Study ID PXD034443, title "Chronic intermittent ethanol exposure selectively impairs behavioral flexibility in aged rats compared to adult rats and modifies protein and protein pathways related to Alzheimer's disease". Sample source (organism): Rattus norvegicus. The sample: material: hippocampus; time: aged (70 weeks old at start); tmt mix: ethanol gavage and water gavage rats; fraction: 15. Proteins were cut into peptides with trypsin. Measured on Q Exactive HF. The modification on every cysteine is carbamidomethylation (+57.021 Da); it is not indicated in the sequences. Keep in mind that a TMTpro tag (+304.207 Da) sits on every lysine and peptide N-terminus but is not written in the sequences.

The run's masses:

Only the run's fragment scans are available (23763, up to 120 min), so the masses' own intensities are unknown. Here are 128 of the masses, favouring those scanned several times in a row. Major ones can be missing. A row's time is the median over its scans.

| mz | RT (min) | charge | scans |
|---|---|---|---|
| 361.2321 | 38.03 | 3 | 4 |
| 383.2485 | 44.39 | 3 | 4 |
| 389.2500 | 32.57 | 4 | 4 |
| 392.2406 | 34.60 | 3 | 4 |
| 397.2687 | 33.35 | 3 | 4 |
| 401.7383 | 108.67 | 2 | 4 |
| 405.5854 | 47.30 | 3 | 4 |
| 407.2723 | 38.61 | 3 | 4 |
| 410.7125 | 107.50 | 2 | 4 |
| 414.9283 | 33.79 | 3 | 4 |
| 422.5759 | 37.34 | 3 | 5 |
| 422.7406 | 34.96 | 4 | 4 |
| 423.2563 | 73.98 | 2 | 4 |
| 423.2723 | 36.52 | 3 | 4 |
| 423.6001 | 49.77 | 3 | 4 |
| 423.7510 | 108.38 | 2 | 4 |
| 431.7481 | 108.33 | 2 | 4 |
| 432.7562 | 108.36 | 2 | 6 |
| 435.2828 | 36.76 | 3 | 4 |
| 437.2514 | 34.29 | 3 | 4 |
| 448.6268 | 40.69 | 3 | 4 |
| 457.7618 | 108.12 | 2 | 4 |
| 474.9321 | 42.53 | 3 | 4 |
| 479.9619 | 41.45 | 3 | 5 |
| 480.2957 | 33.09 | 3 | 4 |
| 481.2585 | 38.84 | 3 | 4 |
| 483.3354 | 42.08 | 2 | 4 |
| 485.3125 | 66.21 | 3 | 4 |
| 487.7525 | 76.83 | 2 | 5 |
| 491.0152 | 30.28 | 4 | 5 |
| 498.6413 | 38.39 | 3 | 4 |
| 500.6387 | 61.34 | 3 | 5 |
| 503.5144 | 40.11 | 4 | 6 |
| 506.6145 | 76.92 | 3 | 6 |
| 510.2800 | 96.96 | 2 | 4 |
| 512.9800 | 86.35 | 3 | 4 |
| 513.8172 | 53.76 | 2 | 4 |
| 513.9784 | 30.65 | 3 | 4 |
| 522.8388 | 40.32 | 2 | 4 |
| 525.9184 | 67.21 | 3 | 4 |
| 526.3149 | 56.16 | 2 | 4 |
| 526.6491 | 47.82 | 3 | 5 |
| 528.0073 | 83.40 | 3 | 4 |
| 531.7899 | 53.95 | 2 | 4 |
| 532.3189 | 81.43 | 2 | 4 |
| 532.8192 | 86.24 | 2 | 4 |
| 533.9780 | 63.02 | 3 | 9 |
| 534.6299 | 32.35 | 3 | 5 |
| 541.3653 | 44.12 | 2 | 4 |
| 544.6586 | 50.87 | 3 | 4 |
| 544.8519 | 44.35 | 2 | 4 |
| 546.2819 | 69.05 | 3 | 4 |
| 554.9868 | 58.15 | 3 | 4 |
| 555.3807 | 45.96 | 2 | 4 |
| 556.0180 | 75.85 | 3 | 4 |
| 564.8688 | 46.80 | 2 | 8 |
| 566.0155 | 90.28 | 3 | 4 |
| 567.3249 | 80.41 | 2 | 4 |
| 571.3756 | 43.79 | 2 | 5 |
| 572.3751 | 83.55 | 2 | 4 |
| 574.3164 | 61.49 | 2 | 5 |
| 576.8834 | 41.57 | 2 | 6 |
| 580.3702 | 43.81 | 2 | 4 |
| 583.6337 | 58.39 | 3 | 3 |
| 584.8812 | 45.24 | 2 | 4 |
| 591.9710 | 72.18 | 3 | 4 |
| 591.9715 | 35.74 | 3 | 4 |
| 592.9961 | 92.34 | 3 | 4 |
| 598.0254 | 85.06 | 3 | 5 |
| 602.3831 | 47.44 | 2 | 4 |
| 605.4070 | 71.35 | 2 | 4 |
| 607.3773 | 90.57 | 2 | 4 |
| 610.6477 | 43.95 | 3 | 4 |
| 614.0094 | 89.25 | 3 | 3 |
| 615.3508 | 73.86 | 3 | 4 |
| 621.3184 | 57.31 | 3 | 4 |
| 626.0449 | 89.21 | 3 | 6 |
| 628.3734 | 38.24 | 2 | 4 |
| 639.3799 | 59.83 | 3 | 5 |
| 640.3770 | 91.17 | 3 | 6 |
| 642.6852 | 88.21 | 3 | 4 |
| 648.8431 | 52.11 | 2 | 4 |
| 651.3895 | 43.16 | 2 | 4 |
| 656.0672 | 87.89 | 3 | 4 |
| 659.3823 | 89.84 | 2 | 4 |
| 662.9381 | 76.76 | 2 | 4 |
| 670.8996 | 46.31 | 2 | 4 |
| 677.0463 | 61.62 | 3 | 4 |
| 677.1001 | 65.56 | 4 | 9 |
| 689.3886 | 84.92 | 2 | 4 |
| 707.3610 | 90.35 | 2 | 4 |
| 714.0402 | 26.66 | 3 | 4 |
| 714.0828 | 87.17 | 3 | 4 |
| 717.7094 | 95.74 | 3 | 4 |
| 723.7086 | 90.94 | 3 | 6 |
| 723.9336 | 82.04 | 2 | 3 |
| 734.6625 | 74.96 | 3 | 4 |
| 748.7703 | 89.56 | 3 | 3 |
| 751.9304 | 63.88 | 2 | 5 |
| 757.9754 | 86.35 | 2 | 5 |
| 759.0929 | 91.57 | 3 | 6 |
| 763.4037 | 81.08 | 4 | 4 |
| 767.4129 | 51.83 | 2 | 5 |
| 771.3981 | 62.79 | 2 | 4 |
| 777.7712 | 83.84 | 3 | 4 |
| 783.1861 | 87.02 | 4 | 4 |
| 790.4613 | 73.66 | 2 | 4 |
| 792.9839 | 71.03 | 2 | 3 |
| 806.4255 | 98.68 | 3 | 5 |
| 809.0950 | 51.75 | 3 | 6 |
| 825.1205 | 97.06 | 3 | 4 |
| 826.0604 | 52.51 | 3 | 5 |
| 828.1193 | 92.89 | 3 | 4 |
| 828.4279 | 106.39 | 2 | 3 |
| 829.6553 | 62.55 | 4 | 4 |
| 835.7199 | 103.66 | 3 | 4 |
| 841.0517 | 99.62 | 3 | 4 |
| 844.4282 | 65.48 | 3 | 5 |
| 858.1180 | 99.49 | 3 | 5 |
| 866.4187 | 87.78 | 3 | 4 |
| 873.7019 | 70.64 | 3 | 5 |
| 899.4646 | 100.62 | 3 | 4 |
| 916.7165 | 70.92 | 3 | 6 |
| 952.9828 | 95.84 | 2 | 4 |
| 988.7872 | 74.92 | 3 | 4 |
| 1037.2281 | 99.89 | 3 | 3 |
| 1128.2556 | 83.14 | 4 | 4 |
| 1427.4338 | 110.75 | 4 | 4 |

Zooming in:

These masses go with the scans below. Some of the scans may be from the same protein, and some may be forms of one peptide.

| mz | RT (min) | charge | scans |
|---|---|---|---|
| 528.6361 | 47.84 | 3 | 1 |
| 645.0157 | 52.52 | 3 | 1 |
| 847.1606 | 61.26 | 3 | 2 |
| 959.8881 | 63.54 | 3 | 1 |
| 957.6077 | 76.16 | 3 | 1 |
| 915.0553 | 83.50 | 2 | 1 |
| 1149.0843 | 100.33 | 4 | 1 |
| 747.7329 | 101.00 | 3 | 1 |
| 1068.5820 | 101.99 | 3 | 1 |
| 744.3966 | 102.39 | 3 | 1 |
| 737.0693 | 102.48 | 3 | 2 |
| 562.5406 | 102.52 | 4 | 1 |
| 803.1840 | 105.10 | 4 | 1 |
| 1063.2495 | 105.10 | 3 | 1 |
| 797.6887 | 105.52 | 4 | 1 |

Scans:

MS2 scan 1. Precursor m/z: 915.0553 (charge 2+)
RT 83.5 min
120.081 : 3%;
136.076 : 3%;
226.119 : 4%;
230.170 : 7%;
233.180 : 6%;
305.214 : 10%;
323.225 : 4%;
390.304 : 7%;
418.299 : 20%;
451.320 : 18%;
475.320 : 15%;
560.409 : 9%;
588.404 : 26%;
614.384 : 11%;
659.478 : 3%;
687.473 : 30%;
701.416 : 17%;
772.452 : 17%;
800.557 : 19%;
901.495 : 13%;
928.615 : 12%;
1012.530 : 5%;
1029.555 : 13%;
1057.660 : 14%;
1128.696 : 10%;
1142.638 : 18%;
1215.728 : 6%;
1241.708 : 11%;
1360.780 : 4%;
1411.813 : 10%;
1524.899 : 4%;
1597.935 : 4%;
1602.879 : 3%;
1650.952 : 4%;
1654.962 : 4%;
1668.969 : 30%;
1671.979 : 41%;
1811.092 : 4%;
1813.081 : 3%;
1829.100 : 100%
Peak annotations: 136.08: immonium Y | 305.21: whole tag | 390.30: a1 | 418.30: b1 | 451.32: y1 | 475.32: b2 | 560.41: a3 | 588.40: b3 | 614.38: y2 | 659.48: a4 | 687.47: b4 | 701.42: y3 | 772.45: y4 | 800.56: b5 | 901.50: y5 | 928.62: b6 | 1012.53: y6-NH3 | 1029.56: y6 | 1057.66: b7 | 1128.70: b8 | 1142.64: y7 | 1215.73: b9 | 1241.71: y8 | 1360.78: b10-H2O | 1411.81: y10 | 1829.10: p
Hits:
1. LGIVLQEASYK (prob. 0.99)
From: Coronin (Coro2a, A0A0G2QC56)

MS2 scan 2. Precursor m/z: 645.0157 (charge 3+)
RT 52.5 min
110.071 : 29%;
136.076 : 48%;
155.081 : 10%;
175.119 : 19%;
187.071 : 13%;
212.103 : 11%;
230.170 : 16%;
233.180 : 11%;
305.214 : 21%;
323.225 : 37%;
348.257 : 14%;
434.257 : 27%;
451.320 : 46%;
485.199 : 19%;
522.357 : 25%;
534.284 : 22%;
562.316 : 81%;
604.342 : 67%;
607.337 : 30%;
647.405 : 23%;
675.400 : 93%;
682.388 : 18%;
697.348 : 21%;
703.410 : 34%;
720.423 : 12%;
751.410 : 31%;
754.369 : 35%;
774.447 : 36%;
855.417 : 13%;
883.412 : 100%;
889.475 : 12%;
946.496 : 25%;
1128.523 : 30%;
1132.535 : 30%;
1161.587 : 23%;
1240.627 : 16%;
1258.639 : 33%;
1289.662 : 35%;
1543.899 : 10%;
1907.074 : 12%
Peak annotations: 155.08: int(PG) | 175.12: y1 | 187.07: int(N[Deamidated]A) | 212.10: int(PGG) | 305.21: whole tag | 434.26: b1 | 485.20: int(PGGTGN[Deamidated]) | 562.32: b2 | 604.34: y6 | 647.41: a3 | 675.40: b3 | 703.41: y7 | 774.45: y8 | 889.48: y9 | 946.50: y10 | 1161.59: y13 | 1240.63: y14-H2O | 1258.64: y14
Hits:
1. EQLPGGTGN[Deamidated]AVGTASIR (prob. 0.99)
From: Gamma-aminobutyric acid receptor subunit alpha-5 (Gabra5, P19969)

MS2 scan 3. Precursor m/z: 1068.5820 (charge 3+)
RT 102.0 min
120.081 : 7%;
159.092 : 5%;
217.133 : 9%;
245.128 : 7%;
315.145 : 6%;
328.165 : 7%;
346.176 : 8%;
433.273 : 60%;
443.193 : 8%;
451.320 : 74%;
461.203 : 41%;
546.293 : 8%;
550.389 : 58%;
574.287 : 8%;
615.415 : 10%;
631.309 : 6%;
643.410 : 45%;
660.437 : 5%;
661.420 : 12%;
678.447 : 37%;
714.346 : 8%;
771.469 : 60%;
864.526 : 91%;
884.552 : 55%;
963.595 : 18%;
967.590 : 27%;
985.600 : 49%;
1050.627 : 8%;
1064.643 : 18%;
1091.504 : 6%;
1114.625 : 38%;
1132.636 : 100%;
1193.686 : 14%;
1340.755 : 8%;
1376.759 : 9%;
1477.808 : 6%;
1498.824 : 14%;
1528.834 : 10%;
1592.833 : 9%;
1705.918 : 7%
Peak annotations: 120.08: immonium F | 159.09: immonium W | 217.13: int(PF-CO) | 245.13: int(PF) | 315.15: int(WQ) | 328.17: int(PFT-H2O) | 346.18: int(PFT) | 433.27: b1 | 451.32: y1 | 461.20: int(PFTD) | 550.39: y2 | 574.29: int(PFTDI) | 615.42: a3 | 631.31: int(PFTDIG) | 643.41: b3 | 660.44: y3-H2O | 661.42: y3-NH3 | 678.45: y3 | 771.47: b4 | 864.53: y4 | 884.55: b5 | 963.60: y5 | 967.59: b6-H2O | 985.60: b6 | 1064.64: y6 | 1114.63: b7-H2O | 1132.64: b7 | 1193.69: y7 | 1340.76: y8 | 1376.76: b9 | 1477.81: b10 | 1498.82: y10 | 1528.83: b11-CH4SO | 1592.83: b11 | 1705.92: b12
Hits:
1. QPIQITM[Oxidation]PFTDIGTFETVWQVK (prob. 0.99)
From: CB1 cannabinoid receptor-interacting protein 1 (Cnrip1, Q5M7A7)

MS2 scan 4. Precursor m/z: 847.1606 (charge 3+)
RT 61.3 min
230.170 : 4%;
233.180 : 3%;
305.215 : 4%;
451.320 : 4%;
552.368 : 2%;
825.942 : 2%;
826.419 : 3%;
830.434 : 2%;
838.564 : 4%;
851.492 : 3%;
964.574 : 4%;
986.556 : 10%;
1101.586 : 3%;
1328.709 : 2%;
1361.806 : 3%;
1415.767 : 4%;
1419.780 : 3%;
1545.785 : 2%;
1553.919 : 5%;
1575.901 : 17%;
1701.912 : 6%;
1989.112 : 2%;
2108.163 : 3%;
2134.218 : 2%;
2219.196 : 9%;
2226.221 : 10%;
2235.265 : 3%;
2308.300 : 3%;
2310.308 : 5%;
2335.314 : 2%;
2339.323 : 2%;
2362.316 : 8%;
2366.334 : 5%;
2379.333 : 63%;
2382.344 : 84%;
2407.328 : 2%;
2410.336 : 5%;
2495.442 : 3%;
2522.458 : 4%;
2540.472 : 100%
Peak annotations: 305.22: whole tag | 451.32: y1 | 552.37: y2 | 838.56: b2 | 851.49: y6 | 964.57: y7 | 1101.59: y8 | 1328.71: y10 | 1575.90: b8 | 1701.91: y13 | 2134.22: y14
Hits:
1. TKPYIQVDIGGGQTK plus a sodium ion in place of a proton (+21.982 Da), site not determined (prob. 0.40)
2. something unlisted (prob. 0.60)
From: Endoplasmic reticulum chaperone BiP (Hspa5, P06761), if the peptide is right

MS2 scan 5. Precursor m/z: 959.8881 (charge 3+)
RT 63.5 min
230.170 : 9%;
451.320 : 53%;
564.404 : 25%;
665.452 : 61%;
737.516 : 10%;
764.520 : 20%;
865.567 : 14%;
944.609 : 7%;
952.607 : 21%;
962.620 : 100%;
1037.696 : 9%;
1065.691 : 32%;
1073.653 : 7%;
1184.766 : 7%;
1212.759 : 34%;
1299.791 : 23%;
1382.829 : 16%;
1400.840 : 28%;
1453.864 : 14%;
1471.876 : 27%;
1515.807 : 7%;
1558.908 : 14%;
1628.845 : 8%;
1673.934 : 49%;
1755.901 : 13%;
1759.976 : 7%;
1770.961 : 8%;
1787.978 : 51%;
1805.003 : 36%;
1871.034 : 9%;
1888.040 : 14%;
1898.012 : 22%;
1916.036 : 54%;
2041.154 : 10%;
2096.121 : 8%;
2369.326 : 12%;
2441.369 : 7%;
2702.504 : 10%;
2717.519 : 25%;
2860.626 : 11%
Peak annotations: 451.32: y1 | 564.40: y2 | 665.45: y3 | 737.52: b1 | 764.52: y4 | 865.57: y5 | 944.61: y6-H2O | 952.61: b3 | 962.62: y6 | 1037.70: a4 | 1065.69: b4 | 1073.65: y7-NH3 | 1184.77: a5 | 1212.76: b5 | 1299.79: b6 | 1382.83: b7-H2O | 1400.84: b7 | 1453.86: b8-H2O | 1471.88: b8 | 1558.91: b9 | 1673.93: b10 | 1759.98: a11 | 1770.96: b11-NH3 | 1787.98: b11 | 1888.04: a12 | 1898.01: b12-H2O | 1916.04: b12 | 2096.12: b14-H2O
Hits:
1. KSQIFSTASDNQPTVTIK (prob. 0.99)
From: Endoplasmic reticulum chaperone BiP (Hspa5, P06761)

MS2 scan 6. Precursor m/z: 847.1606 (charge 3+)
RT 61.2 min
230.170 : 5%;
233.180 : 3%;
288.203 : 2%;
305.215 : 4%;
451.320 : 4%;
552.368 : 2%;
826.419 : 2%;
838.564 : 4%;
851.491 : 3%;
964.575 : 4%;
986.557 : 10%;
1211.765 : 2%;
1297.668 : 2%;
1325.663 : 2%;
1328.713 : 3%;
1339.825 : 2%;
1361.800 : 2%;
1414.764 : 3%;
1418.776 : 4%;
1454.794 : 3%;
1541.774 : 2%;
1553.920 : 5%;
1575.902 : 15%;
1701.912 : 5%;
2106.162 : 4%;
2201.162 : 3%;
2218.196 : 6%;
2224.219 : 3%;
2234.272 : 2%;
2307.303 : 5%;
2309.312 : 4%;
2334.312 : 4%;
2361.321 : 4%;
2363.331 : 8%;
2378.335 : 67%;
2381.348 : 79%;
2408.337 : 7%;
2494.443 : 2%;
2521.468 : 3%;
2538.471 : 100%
Peak annotations: 305.22: whole tag | 451.32: y1 | 552.37: y2 | 838.56: b2 | 851.49: y6 | 964.58: y7 | 1211.77: b5 | 1328.71: y10 | 1339.83: b6 | 1575.90: b8 | 1701.91: y13
Hits:
1. TKPYIQVDIGGGQTK with a sodium ion in place of a proton (+21.982 Da); the site is not settled (prob. 0.40)
2. something unlisted (prob. 0.60)
From: Endoplasmic reticulum chaperone BiP (Hspa5, P06761), if the peptide is right

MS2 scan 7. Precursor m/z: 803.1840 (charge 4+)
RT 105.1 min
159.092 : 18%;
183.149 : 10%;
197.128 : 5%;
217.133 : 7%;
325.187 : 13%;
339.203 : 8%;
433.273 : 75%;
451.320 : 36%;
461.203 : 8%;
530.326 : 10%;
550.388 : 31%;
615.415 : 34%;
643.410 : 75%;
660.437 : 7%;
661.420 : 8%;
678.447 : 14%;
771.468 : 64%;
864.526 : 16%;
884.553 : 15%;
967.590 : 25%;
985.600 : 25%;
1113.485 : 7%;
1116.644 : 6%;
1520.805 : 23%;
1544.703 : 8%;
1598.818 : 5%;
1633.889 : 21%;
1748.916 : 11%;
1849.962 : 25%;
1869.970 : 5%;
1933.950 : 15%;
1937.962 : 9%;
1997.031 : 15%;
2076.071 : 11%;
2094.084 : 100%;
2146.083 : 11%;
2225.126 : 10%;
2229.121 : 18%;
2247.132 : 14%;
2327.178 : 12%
Relative to scan 3, the neutral mass is about 5.98 Da heavier. The peaks in common include scan 3's b3, b4, b5, b6, y1, y2, y3 and y4.
Peak annotations: 159.09: immonium W | 339.20: int(PIQ) | 433.27: b1 | 451.32: y1 | 461.20: int(PFTD) | 530.33: b2 | 550.39: y2 | 615.42: a3 | 643.41: b3 | 660.44: y3-H2O | 661.42: y3-NH3 | 678.45: y3 | 771.47: b4 | 864.53: y4 | 884.55: b5 | 967.59: b6-H2O | 985.60: b6 | 1116.64: b7 | 1520.81: y10 | 1633.89: y11 | 1748.92: y12 | 1849.96: y13 | 1997.03: y14 | 2076.07: y15-H2O | 2094.08: y15 | 2146.08: b16 | 2225.13: y16 | 2229.12: b17-H2O | 2247.13: b17
Hits:
1. QPIQITMPFTDIGTFETVWQVK + a sodium ion in place of a proton (+21.982 Da) (site open) (prob. 0.90)
From: CB1 cannabinoid receptor-interacting protein 1 (Cnrip1, Q5M7A7)

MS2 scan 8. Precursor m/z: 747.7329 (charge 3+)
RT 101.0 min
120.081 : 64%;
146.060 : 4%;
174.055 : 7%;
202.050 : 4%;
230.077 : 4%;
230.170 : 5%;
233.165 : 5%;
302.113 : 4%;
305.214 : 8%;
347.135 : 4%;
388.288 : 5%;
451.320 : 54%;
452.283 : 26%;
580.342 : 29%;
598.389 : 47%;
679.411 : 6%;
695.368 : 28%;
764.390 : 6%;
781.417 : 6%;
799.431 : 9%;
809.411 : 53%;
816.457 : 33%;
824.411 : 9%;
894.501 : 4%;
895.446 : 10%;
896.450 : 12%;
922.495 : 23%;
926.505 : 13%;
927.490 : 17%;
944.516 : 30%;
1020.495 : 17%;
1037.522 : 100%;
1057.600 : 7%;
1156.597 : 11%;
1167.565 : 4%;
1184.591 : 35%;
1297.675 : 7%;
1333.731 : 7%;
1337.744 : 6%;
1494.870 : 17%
Peak annotations: 120.08: immonium F | 230.08: int(DN) | 305.21: whole tag | 347.14: int(QW[Dioxidation]) | 451.32: y1 | 452.28: b1 | 580.34: b2 | 598.39: y2 | 695.37: b3 | 781.42: a4 | 799.43: y3-NH3 | 809.41: b4 | 816.46: y3 | 894.50: a5 | 922.50: b5 | 926.51: y4-H2O | 927.49: y4-NH3 | 944.52: y4 | 1020.50: b6-NH3 | 1037.52: b6 | 1057.60: y5 | 1156.60: a7 | 1167.57: b7-NH3 | 1184.59: b7 | 1297.68: b8
Hits:
1. FQDNLDFIQW[Dioxidation]FK (prob. 0.90)
From: Microtubule-associated protein RP/EB family member 2 (Mapre2, Q3B8Q0)

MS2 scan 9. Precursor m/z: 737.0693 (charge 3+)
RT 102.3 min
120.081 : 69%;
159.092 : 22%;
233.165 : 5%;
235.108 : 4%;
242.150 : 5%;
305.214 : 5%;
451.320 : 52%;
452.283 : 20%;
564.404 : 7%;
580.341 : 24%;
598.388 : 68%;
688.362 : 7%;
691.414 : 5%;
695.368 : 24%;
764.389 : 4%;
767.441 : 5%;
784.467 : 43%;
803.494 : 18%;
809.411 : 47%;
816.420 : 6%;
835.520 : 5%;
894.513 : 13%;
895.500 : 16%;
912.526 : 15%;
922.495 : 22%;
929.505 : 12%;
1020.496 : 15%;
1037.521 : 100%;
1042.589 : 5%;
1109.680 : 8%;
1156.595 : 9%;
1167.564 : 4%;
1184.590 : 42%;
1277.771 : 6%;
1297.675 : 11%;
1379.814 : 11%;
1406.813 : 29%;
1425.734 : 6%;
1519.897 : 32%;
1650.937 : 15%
Compared with scan 8, this peptide measures about 31.99 Da lighter. Shared peaks include that scan's b3, b4, b5, b6, b7, b8, y1 and y2. Moved by the same mass: scan 8's y3 to 784.47, y4 to 912.53.
Peak annotations: 120.08: immonium F | 159.09: immonium W | 242.15: int(IQ) | 305.21: whole tag | 451.32: y1 | 452.28: b1 | 580.34: b2 | 598.39: y2 | 695.37: b3 | 767.44: y3-NH3 | 784.47: y3 | 809.41: b4 | 894.51: y4-H2O | 895.50: y4-NH3 | 912.53: y4 | 922.50: b5 | 1020.50: b6-NH3 | 1037.52: b6 | 1156.60: a7 | 1167.56: b7-NH3 | 1184.59: b7 | 1297.68: b8 | 1425.73: b9
Hits:
1. FQDNLDFIQWFK (prob. 0.99)
From: Microtubule-associated protein RP/EB family member 2 (Mapre2, Q3B8Q0)
Looks chimeric with: KGDLSPAELMMLTIGDVIK (4+, m/z 736.68): 564.40: y2 | 835.52: y5 | 1109.68: b5 | 1277.77: b7 | 1406.81: b8 | 1519.90: b9 | 1650.94: b10

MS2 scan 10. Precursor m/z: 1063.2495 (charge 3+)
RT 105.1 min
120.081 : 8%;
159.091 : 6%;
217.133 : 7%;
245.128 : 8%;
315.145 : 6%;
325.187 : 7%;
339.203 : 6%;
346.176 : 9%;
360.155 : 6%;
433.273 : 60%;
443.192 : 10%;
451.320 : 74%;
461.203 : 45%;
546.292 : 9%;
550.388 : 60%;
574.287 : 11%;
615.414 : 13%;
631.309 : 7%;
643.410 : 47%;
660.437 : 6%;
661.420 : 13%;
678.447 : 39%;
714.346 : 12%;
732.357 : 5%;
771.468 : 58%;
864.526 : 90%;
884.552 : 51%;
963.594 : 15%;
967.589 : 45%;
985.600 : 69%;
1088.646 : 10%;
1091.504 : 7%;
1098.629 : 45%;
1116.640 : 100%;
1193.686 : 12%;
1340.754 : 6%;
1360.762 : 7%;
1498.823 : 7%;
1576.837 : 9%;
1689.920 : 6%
Against scan 3, the neutral mass is about 16.00 Da lighter. The peaks in common include that scan's y1, y2, y3, y4, y5, y7, y8 and y10. Shifted by that mass: that scan's b7 to 1116.64, b9 to 1360.76, b11 to 1576.84, b12 to 1689.92.
Peak annotations: 120.08: immonium F | 159.09: immonium W | 217.13: int(PF-CO) | 245.13: int(PF) | 315.15: int(WQ) | 339.20: int(PIQ) | 346.18: int(PFT) | 433.27: b1 | 451.32: y1 | 461.20: int(PFTD) | 550.39: y2 | 574.29: int(PFTDI) | 615.41: a3 | 631.31: int(PFTDIG) | 643.41: b3 | 660.44: y3-H2O | 661.42: y3-NH3 | 678.45: y3 | 771.47: b4 | 864.53: y4 | 884.55: b5 | 963.59: y5 | 967.59: b6-H2O | 985.60: b6 | 1088.65: a7 | 1098.63: b7-H2O | 1116.64: b7 | 1193.69: y7 | 1340.75: y8 | 1360.76: b9 | 1498.82: y10 | 1576.84: b11 | 1689.92: b12
Hits:
1. QPIQITMPFTDIGTFETVWQVK (prob. 0.99)
From: CB1 cannabinoid receptor-interacting protein 1 (Cnrip1, Q5M7A7)

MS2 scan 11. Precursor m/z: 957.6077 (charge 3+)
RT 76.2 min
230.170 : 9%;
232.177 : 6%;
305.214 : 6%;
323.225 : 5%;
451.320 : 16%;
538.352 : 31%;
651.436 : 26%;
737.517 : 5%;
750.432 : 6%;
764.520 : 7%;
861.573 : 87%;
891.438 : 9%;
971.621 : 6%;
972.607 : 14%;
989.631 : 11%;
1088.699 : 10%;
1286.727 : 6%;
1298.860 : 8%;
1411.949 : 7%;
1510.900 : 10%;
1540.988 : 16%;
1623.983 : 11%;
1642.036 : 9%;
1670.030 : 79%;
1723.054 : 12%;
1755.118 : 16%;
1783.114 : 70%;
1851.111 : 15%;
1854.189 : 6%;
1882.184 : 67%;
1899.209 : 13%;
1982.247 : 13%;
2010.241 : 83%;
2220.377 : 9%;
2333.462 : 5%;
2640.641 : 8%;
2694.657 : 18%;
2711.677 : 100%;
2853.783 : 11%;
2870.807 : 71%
Peak annotations: 305.21: whole tag | 451.32: y1 | 538.35: y2 | 651.44: y3 | 737.52: b1 | 764.52: y4 | 861.57: y5 | 971.62: y6-H2O | 972.61: y6-NH3 | 989.63: y6 | 1088.70: y7 | 1298.86: b3 | 1411.95: b4 | 1540.99: b5 | 1642.04: a6 | 1670.03: b6 | 1755.12: a7 | 1783.11: b7 | 1854.19: a8 | 1882.18: b8 | 1982.25: a9 | 2010.24: b9 | 2220.38: b11 | 2333.46: b12 | 2870.81: p
Hits:
1. KKELEEIVQPIISK (prob. 0.99)
From: Endoplasmic reticulum chaperone BiP (Hspa5, P06761)

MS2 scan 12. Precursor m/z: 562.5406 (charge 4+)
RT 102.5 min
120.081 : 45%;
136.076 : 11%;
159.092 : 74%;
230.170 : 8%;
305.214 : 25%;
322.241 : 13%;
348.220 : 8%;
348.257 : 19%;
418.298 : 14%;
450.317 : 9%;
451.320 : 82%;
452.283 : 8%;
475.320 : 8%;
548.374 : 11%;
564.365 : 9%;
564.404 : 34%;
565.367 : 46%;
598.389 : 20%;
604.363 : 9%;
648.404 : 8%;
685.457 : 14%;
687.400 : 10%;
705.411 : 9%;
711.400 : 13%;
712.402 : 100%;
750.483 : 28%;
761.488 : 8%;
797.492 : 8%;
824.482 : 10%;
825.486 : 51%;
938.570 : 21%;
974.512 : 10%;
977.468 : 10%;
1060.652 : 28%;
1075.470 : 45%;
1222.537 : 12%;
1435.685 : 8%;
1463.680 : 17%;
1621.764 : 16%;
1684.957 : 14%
Compared with scan 9, this peptide measures about 37.95 Da heavier. The peaks in common include that scan's b1, y1 and y2. Shifted by that mass: scan 9's b6 to 1075.47, b7 to 1222.54, b9 to 1463.68.
Peak annotations: 120.08: immonium F | 159.09: immonium W | 305.21: whole tag | 451.32: y1 | 452.28: b1 | 598.39: y2 | 1075.47: b6 | 1222.54: b7 | 1435.69: a9 | 1463.68: b9
Hits:
1. FQDNLDFIQWFK with a calcium ion in place of two protons (+37.947 Da) (unlocalised) (prob. 0.90)
From: Microtubule-associated protein RP/EB family member 2 (Mapre2, Q3B8Q0)

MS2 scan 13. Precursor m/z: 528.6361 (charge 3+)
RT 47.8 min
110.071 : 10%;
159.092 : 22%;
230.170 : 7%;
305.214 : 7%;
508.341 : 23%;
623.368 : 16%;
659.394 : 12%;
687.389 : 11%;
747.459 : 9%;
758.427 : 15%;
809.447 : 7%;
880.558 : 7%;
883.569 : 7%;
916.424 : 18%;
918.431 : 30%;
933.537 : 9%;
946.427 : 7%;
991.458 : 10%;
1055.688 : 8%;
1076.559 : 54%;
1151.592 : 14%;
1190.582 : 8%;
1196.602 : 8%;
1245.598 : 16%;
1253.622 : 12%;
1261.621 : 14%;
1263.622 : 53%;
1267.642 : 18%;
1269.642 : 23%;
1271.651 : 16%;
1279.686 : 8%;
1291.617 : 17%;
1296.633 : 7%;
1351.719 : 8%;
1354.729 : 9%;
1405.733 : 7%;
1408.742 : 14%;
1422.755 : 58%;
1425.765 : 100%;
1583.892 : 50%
Peak annotations: 159.09: immonium W | 305.21: whole tag | 508.34: y2 | 623.37: y3 | 687.39: b3-NH3 | 758.43: b4-NH3 | 809.45: y4 | 1076.56: b6 | 1583.89: p
Hits:
1. RGWAWDGK (prob. 0.90)
From: Gamma-aminobutyric acid receptor subunit alpha-5 (Gabra5, P19969) (or a close relative)

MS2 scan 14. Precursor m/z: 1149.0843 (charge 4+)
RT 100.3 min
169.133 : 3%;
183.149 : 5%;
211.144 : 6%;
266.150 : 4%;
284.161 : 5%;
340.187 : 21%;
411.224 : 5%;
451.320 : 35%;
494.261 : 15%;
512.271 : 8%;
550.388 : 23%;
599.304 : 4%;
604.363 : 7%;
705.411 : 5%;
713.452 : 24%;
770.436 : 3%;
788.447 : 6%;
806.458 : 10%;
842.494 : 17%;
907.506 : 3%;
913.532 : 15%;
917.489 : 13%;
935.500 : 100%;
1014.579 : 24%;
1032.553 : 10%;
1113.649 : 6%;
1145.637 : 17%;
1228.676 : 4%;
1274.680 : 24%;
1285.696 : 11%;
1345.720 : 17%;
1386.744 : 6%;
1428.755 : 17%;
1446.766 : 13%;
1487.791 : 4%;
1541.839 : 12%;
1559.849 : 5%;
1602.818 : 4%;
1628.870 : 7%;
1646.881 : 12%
Peak annotations: 183.15: int(PL-CO) | 211.14: int(PL) | 266.15: int(SPV-H2O) | 284.16: int(SPV) | 340.19: int(EPL) | 411.22: int(PLEA) | 451.32: y1 | 512.27: int(PLEAT) | 550.39: y2 | 599.30: int(PVSIDS) | 604.36: b3 | 705.41: b4 | 713.45: y3 | 788.45: b5-H2O | 806.46: b5 | 842.49: y4 | 907.51: a6 | 913.53: y5 | 917.49: b6-H2O | 935.50: b6 | 1014.58: y6 | 1032.55: b7 | 1113.65: y7 | 1145.64: b8 | 1228.68: y8 | 1274.68: b9 | 1285.70: y9 | 1345.72: b10 | 1386.74: y10 | 1428.76: b11-H2O | 1446.77: b11 | 1487.79: y11 | 1541.84: b12-H2O | 1559.85: b12 | 1602.82: y12 | 1628.87: b13-H2O | 1646.88: b13
Hits:
1. LADTTEPLEATLSPVSIDSAASGDTMLDTTGDVTAEYVK (prob. 0.99)
From: Lethal(2) giant larvae protein homolog 1 (Llgl1, G3V6I1)

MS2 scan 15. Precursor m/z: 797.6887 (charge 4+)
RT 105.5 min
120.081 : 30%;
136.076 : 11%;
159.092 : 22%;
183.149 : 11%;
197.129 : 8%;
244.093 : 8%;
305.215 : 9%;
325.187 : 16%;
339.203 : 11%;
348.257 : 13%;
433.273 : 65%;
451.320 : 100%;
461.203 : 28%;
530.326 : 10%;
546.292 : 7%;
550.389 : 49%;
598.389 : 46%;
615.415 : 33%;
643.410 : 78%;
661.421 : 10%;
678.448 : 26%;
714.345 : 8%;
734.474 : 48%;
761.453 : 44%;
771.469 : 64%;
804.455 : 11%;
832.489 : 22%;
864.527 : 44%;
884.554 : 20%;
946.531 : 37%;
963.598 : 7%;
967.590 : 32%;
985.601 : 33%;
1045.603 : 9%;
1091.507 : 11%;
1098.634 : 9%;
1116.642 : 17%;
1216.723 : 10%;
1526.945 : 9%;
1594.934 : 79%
The same neutral mass as scan 10, in a different charge state and at about the same time. The peaks in common include scan 10's b5, b6, b7, y1, y2, y3, y4 and y5.
Peak annotations: 120.08: immonium F | 159.09: immonium W | 305.22: whole tag | 339.20: int(PIQ) | 433.27: b1 | 451.32: y1 | 461.20: int(PFTD) | 530.33: b2 | 550.39: y2 | 615.42: a3 | 643.41: b3 | 661.42: y3-NH3 | 678.45: y3 | 771.47: b4 | 864.53: y4 | 884.55: b5 | 963.60: y5 | 967.59: b6-H2O | 985.60: b6 | 1098.63: b7-H2O | 1116.64: b7
Hits:
1. QPIQITMPFTDIGTFETVWQVK (prob. 0.99)
From: CB1 cannabinoid receptor-interacting protein 1 (Cnrip1, Q5M7A7)

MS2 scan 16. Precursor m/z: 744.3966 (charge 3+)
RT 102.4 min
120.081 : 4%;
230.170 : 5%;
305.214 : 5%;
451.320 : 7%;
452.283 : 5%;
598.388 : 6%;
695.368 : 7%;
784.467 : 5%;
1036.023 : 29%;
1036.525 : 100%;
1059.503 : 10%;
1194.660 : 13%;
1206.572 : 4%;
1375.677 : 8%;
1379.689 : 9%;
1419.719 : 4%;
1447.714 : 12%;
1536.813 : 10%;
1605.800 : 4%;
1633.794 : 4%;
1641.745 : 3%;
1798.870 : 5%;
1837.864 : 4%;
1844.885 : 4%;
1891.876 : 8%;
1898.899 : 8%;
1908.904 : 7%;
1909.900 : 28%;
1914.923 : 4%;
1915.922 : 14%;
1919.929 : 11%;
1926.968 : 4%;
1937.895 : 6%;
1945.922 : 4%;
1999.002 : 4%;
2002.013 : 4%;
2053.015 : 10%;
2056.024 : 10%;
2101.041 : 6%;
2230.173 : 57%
Relative to scan 9, this peptide measures about 21.98 Da heavier. Recurring here: scan 9's b1, b3, y1, y2 and y3. Moved by the same mass: that scan's b6 to 1059.50, b7 to 1206.57, b9 to 1447.71.
Peak annotations: 120.08: immonium F | 305.21: whole tag | 451.32: y1 | 452.28: b1 | 598.39: y2 | 695.37: b3 | 784.47: y3 | 1059.50: b6 | 1206.57: b7 | 1419.72: a9 | 1447.71: b9 | 1536.81: y9 | 1605.80: a10 | 1633.79: b10
Hits:
1. FQDNLDFIQWFK + a sodium ion in place of a proton (+21.982 Da) (site open) (prob. 0.90)
From: Microtubule-associated protein RP/EB family member 2 (Mapre2, Q3B8Q0)

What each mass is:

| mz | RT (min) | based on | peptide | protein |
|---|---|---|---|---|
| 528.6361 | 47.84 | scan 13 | RGWAWDGK | Gabra5 (or a close relative) |
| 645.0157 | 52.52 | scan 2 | EQLPGGTGN[Deamidated]AVGTASIR | Gabra5 |
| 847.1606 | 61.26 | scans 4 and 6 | TKPYIQVDIGGGQTK plus a sodium ion in place of a proton (+21.982 Da), site not determined (only a guess) | Hspa5, if the peptide is right |
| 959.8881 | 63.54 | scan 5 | KSQIFSTASDNQPTVTIK | Hspa5 |
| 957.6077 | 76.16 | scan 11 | KKELEEIVQPIISK | Hspa5 |
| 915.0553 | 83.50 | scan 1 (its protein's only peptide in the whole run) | LGIVLQEASYK | Coro2a (rests on one peptide) |
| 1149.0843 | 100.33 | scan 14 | LADTTEPLEATLSPVSIDSAASGDTMLDTTGDVTAEYVK | Llgl1 |
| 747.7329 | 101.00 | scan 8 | FQDNLDFIQW[Dioxidation]FK | Mapre2 |
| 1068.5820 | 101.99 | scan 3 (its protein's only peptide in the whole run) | QPIQITM[Oxidation]PFTDIGTFETVWQVK | Cnrip1 (rests on one peptide) |
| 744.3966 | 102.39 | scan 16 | FQDNLDFIQWFK and a sodium ion in place of a proton (+21.982 Da), position not fixed by the fragments | Mapre2 |
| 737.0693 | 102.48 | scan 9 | FQDNLDFIQWFK | Mapre2 |
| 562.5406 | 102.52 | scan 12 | FQDNLDFIQWFK plus a calcium ion in place of two protons (+37.947 Da), site not determined | Mapre2 |
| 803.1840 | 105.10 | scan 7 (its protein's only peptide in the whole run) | QPIQITMPFTDIGTFETVWQVK with a sodium ion in place of a proton (+21.982 Da); the site is not settled | Cnrip1 (rests on one peptide) |
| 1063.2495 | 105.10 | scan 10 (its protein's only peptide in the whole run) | QPIQITMPFTDIGTFETVWQVK | Cnrip1 (rests on one peptide) |
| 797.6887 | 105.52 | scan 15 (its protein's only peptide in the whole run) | QPIQITMPFTDIGTFETVWQVK | Cnrip1 (rests on one peptide) |

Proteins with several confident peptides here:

- Scans 2 and 13: 2 peptides of Gamma-aminobutyric acid receptor subunit alpha-5 (Gabra5, P19969). These scans cover residues 347-354 and 392-408 of its 464 residues. 1 of the peptides could also come from a close relative.
- Scans 5 and 11: 2 peptides of Endoplasmic reticulum chaperone BiP (Hspa5, P06761). These scans cover residues 447-464 and 620-633 of its 654 residues. Scans 4 and 6 may belong here too.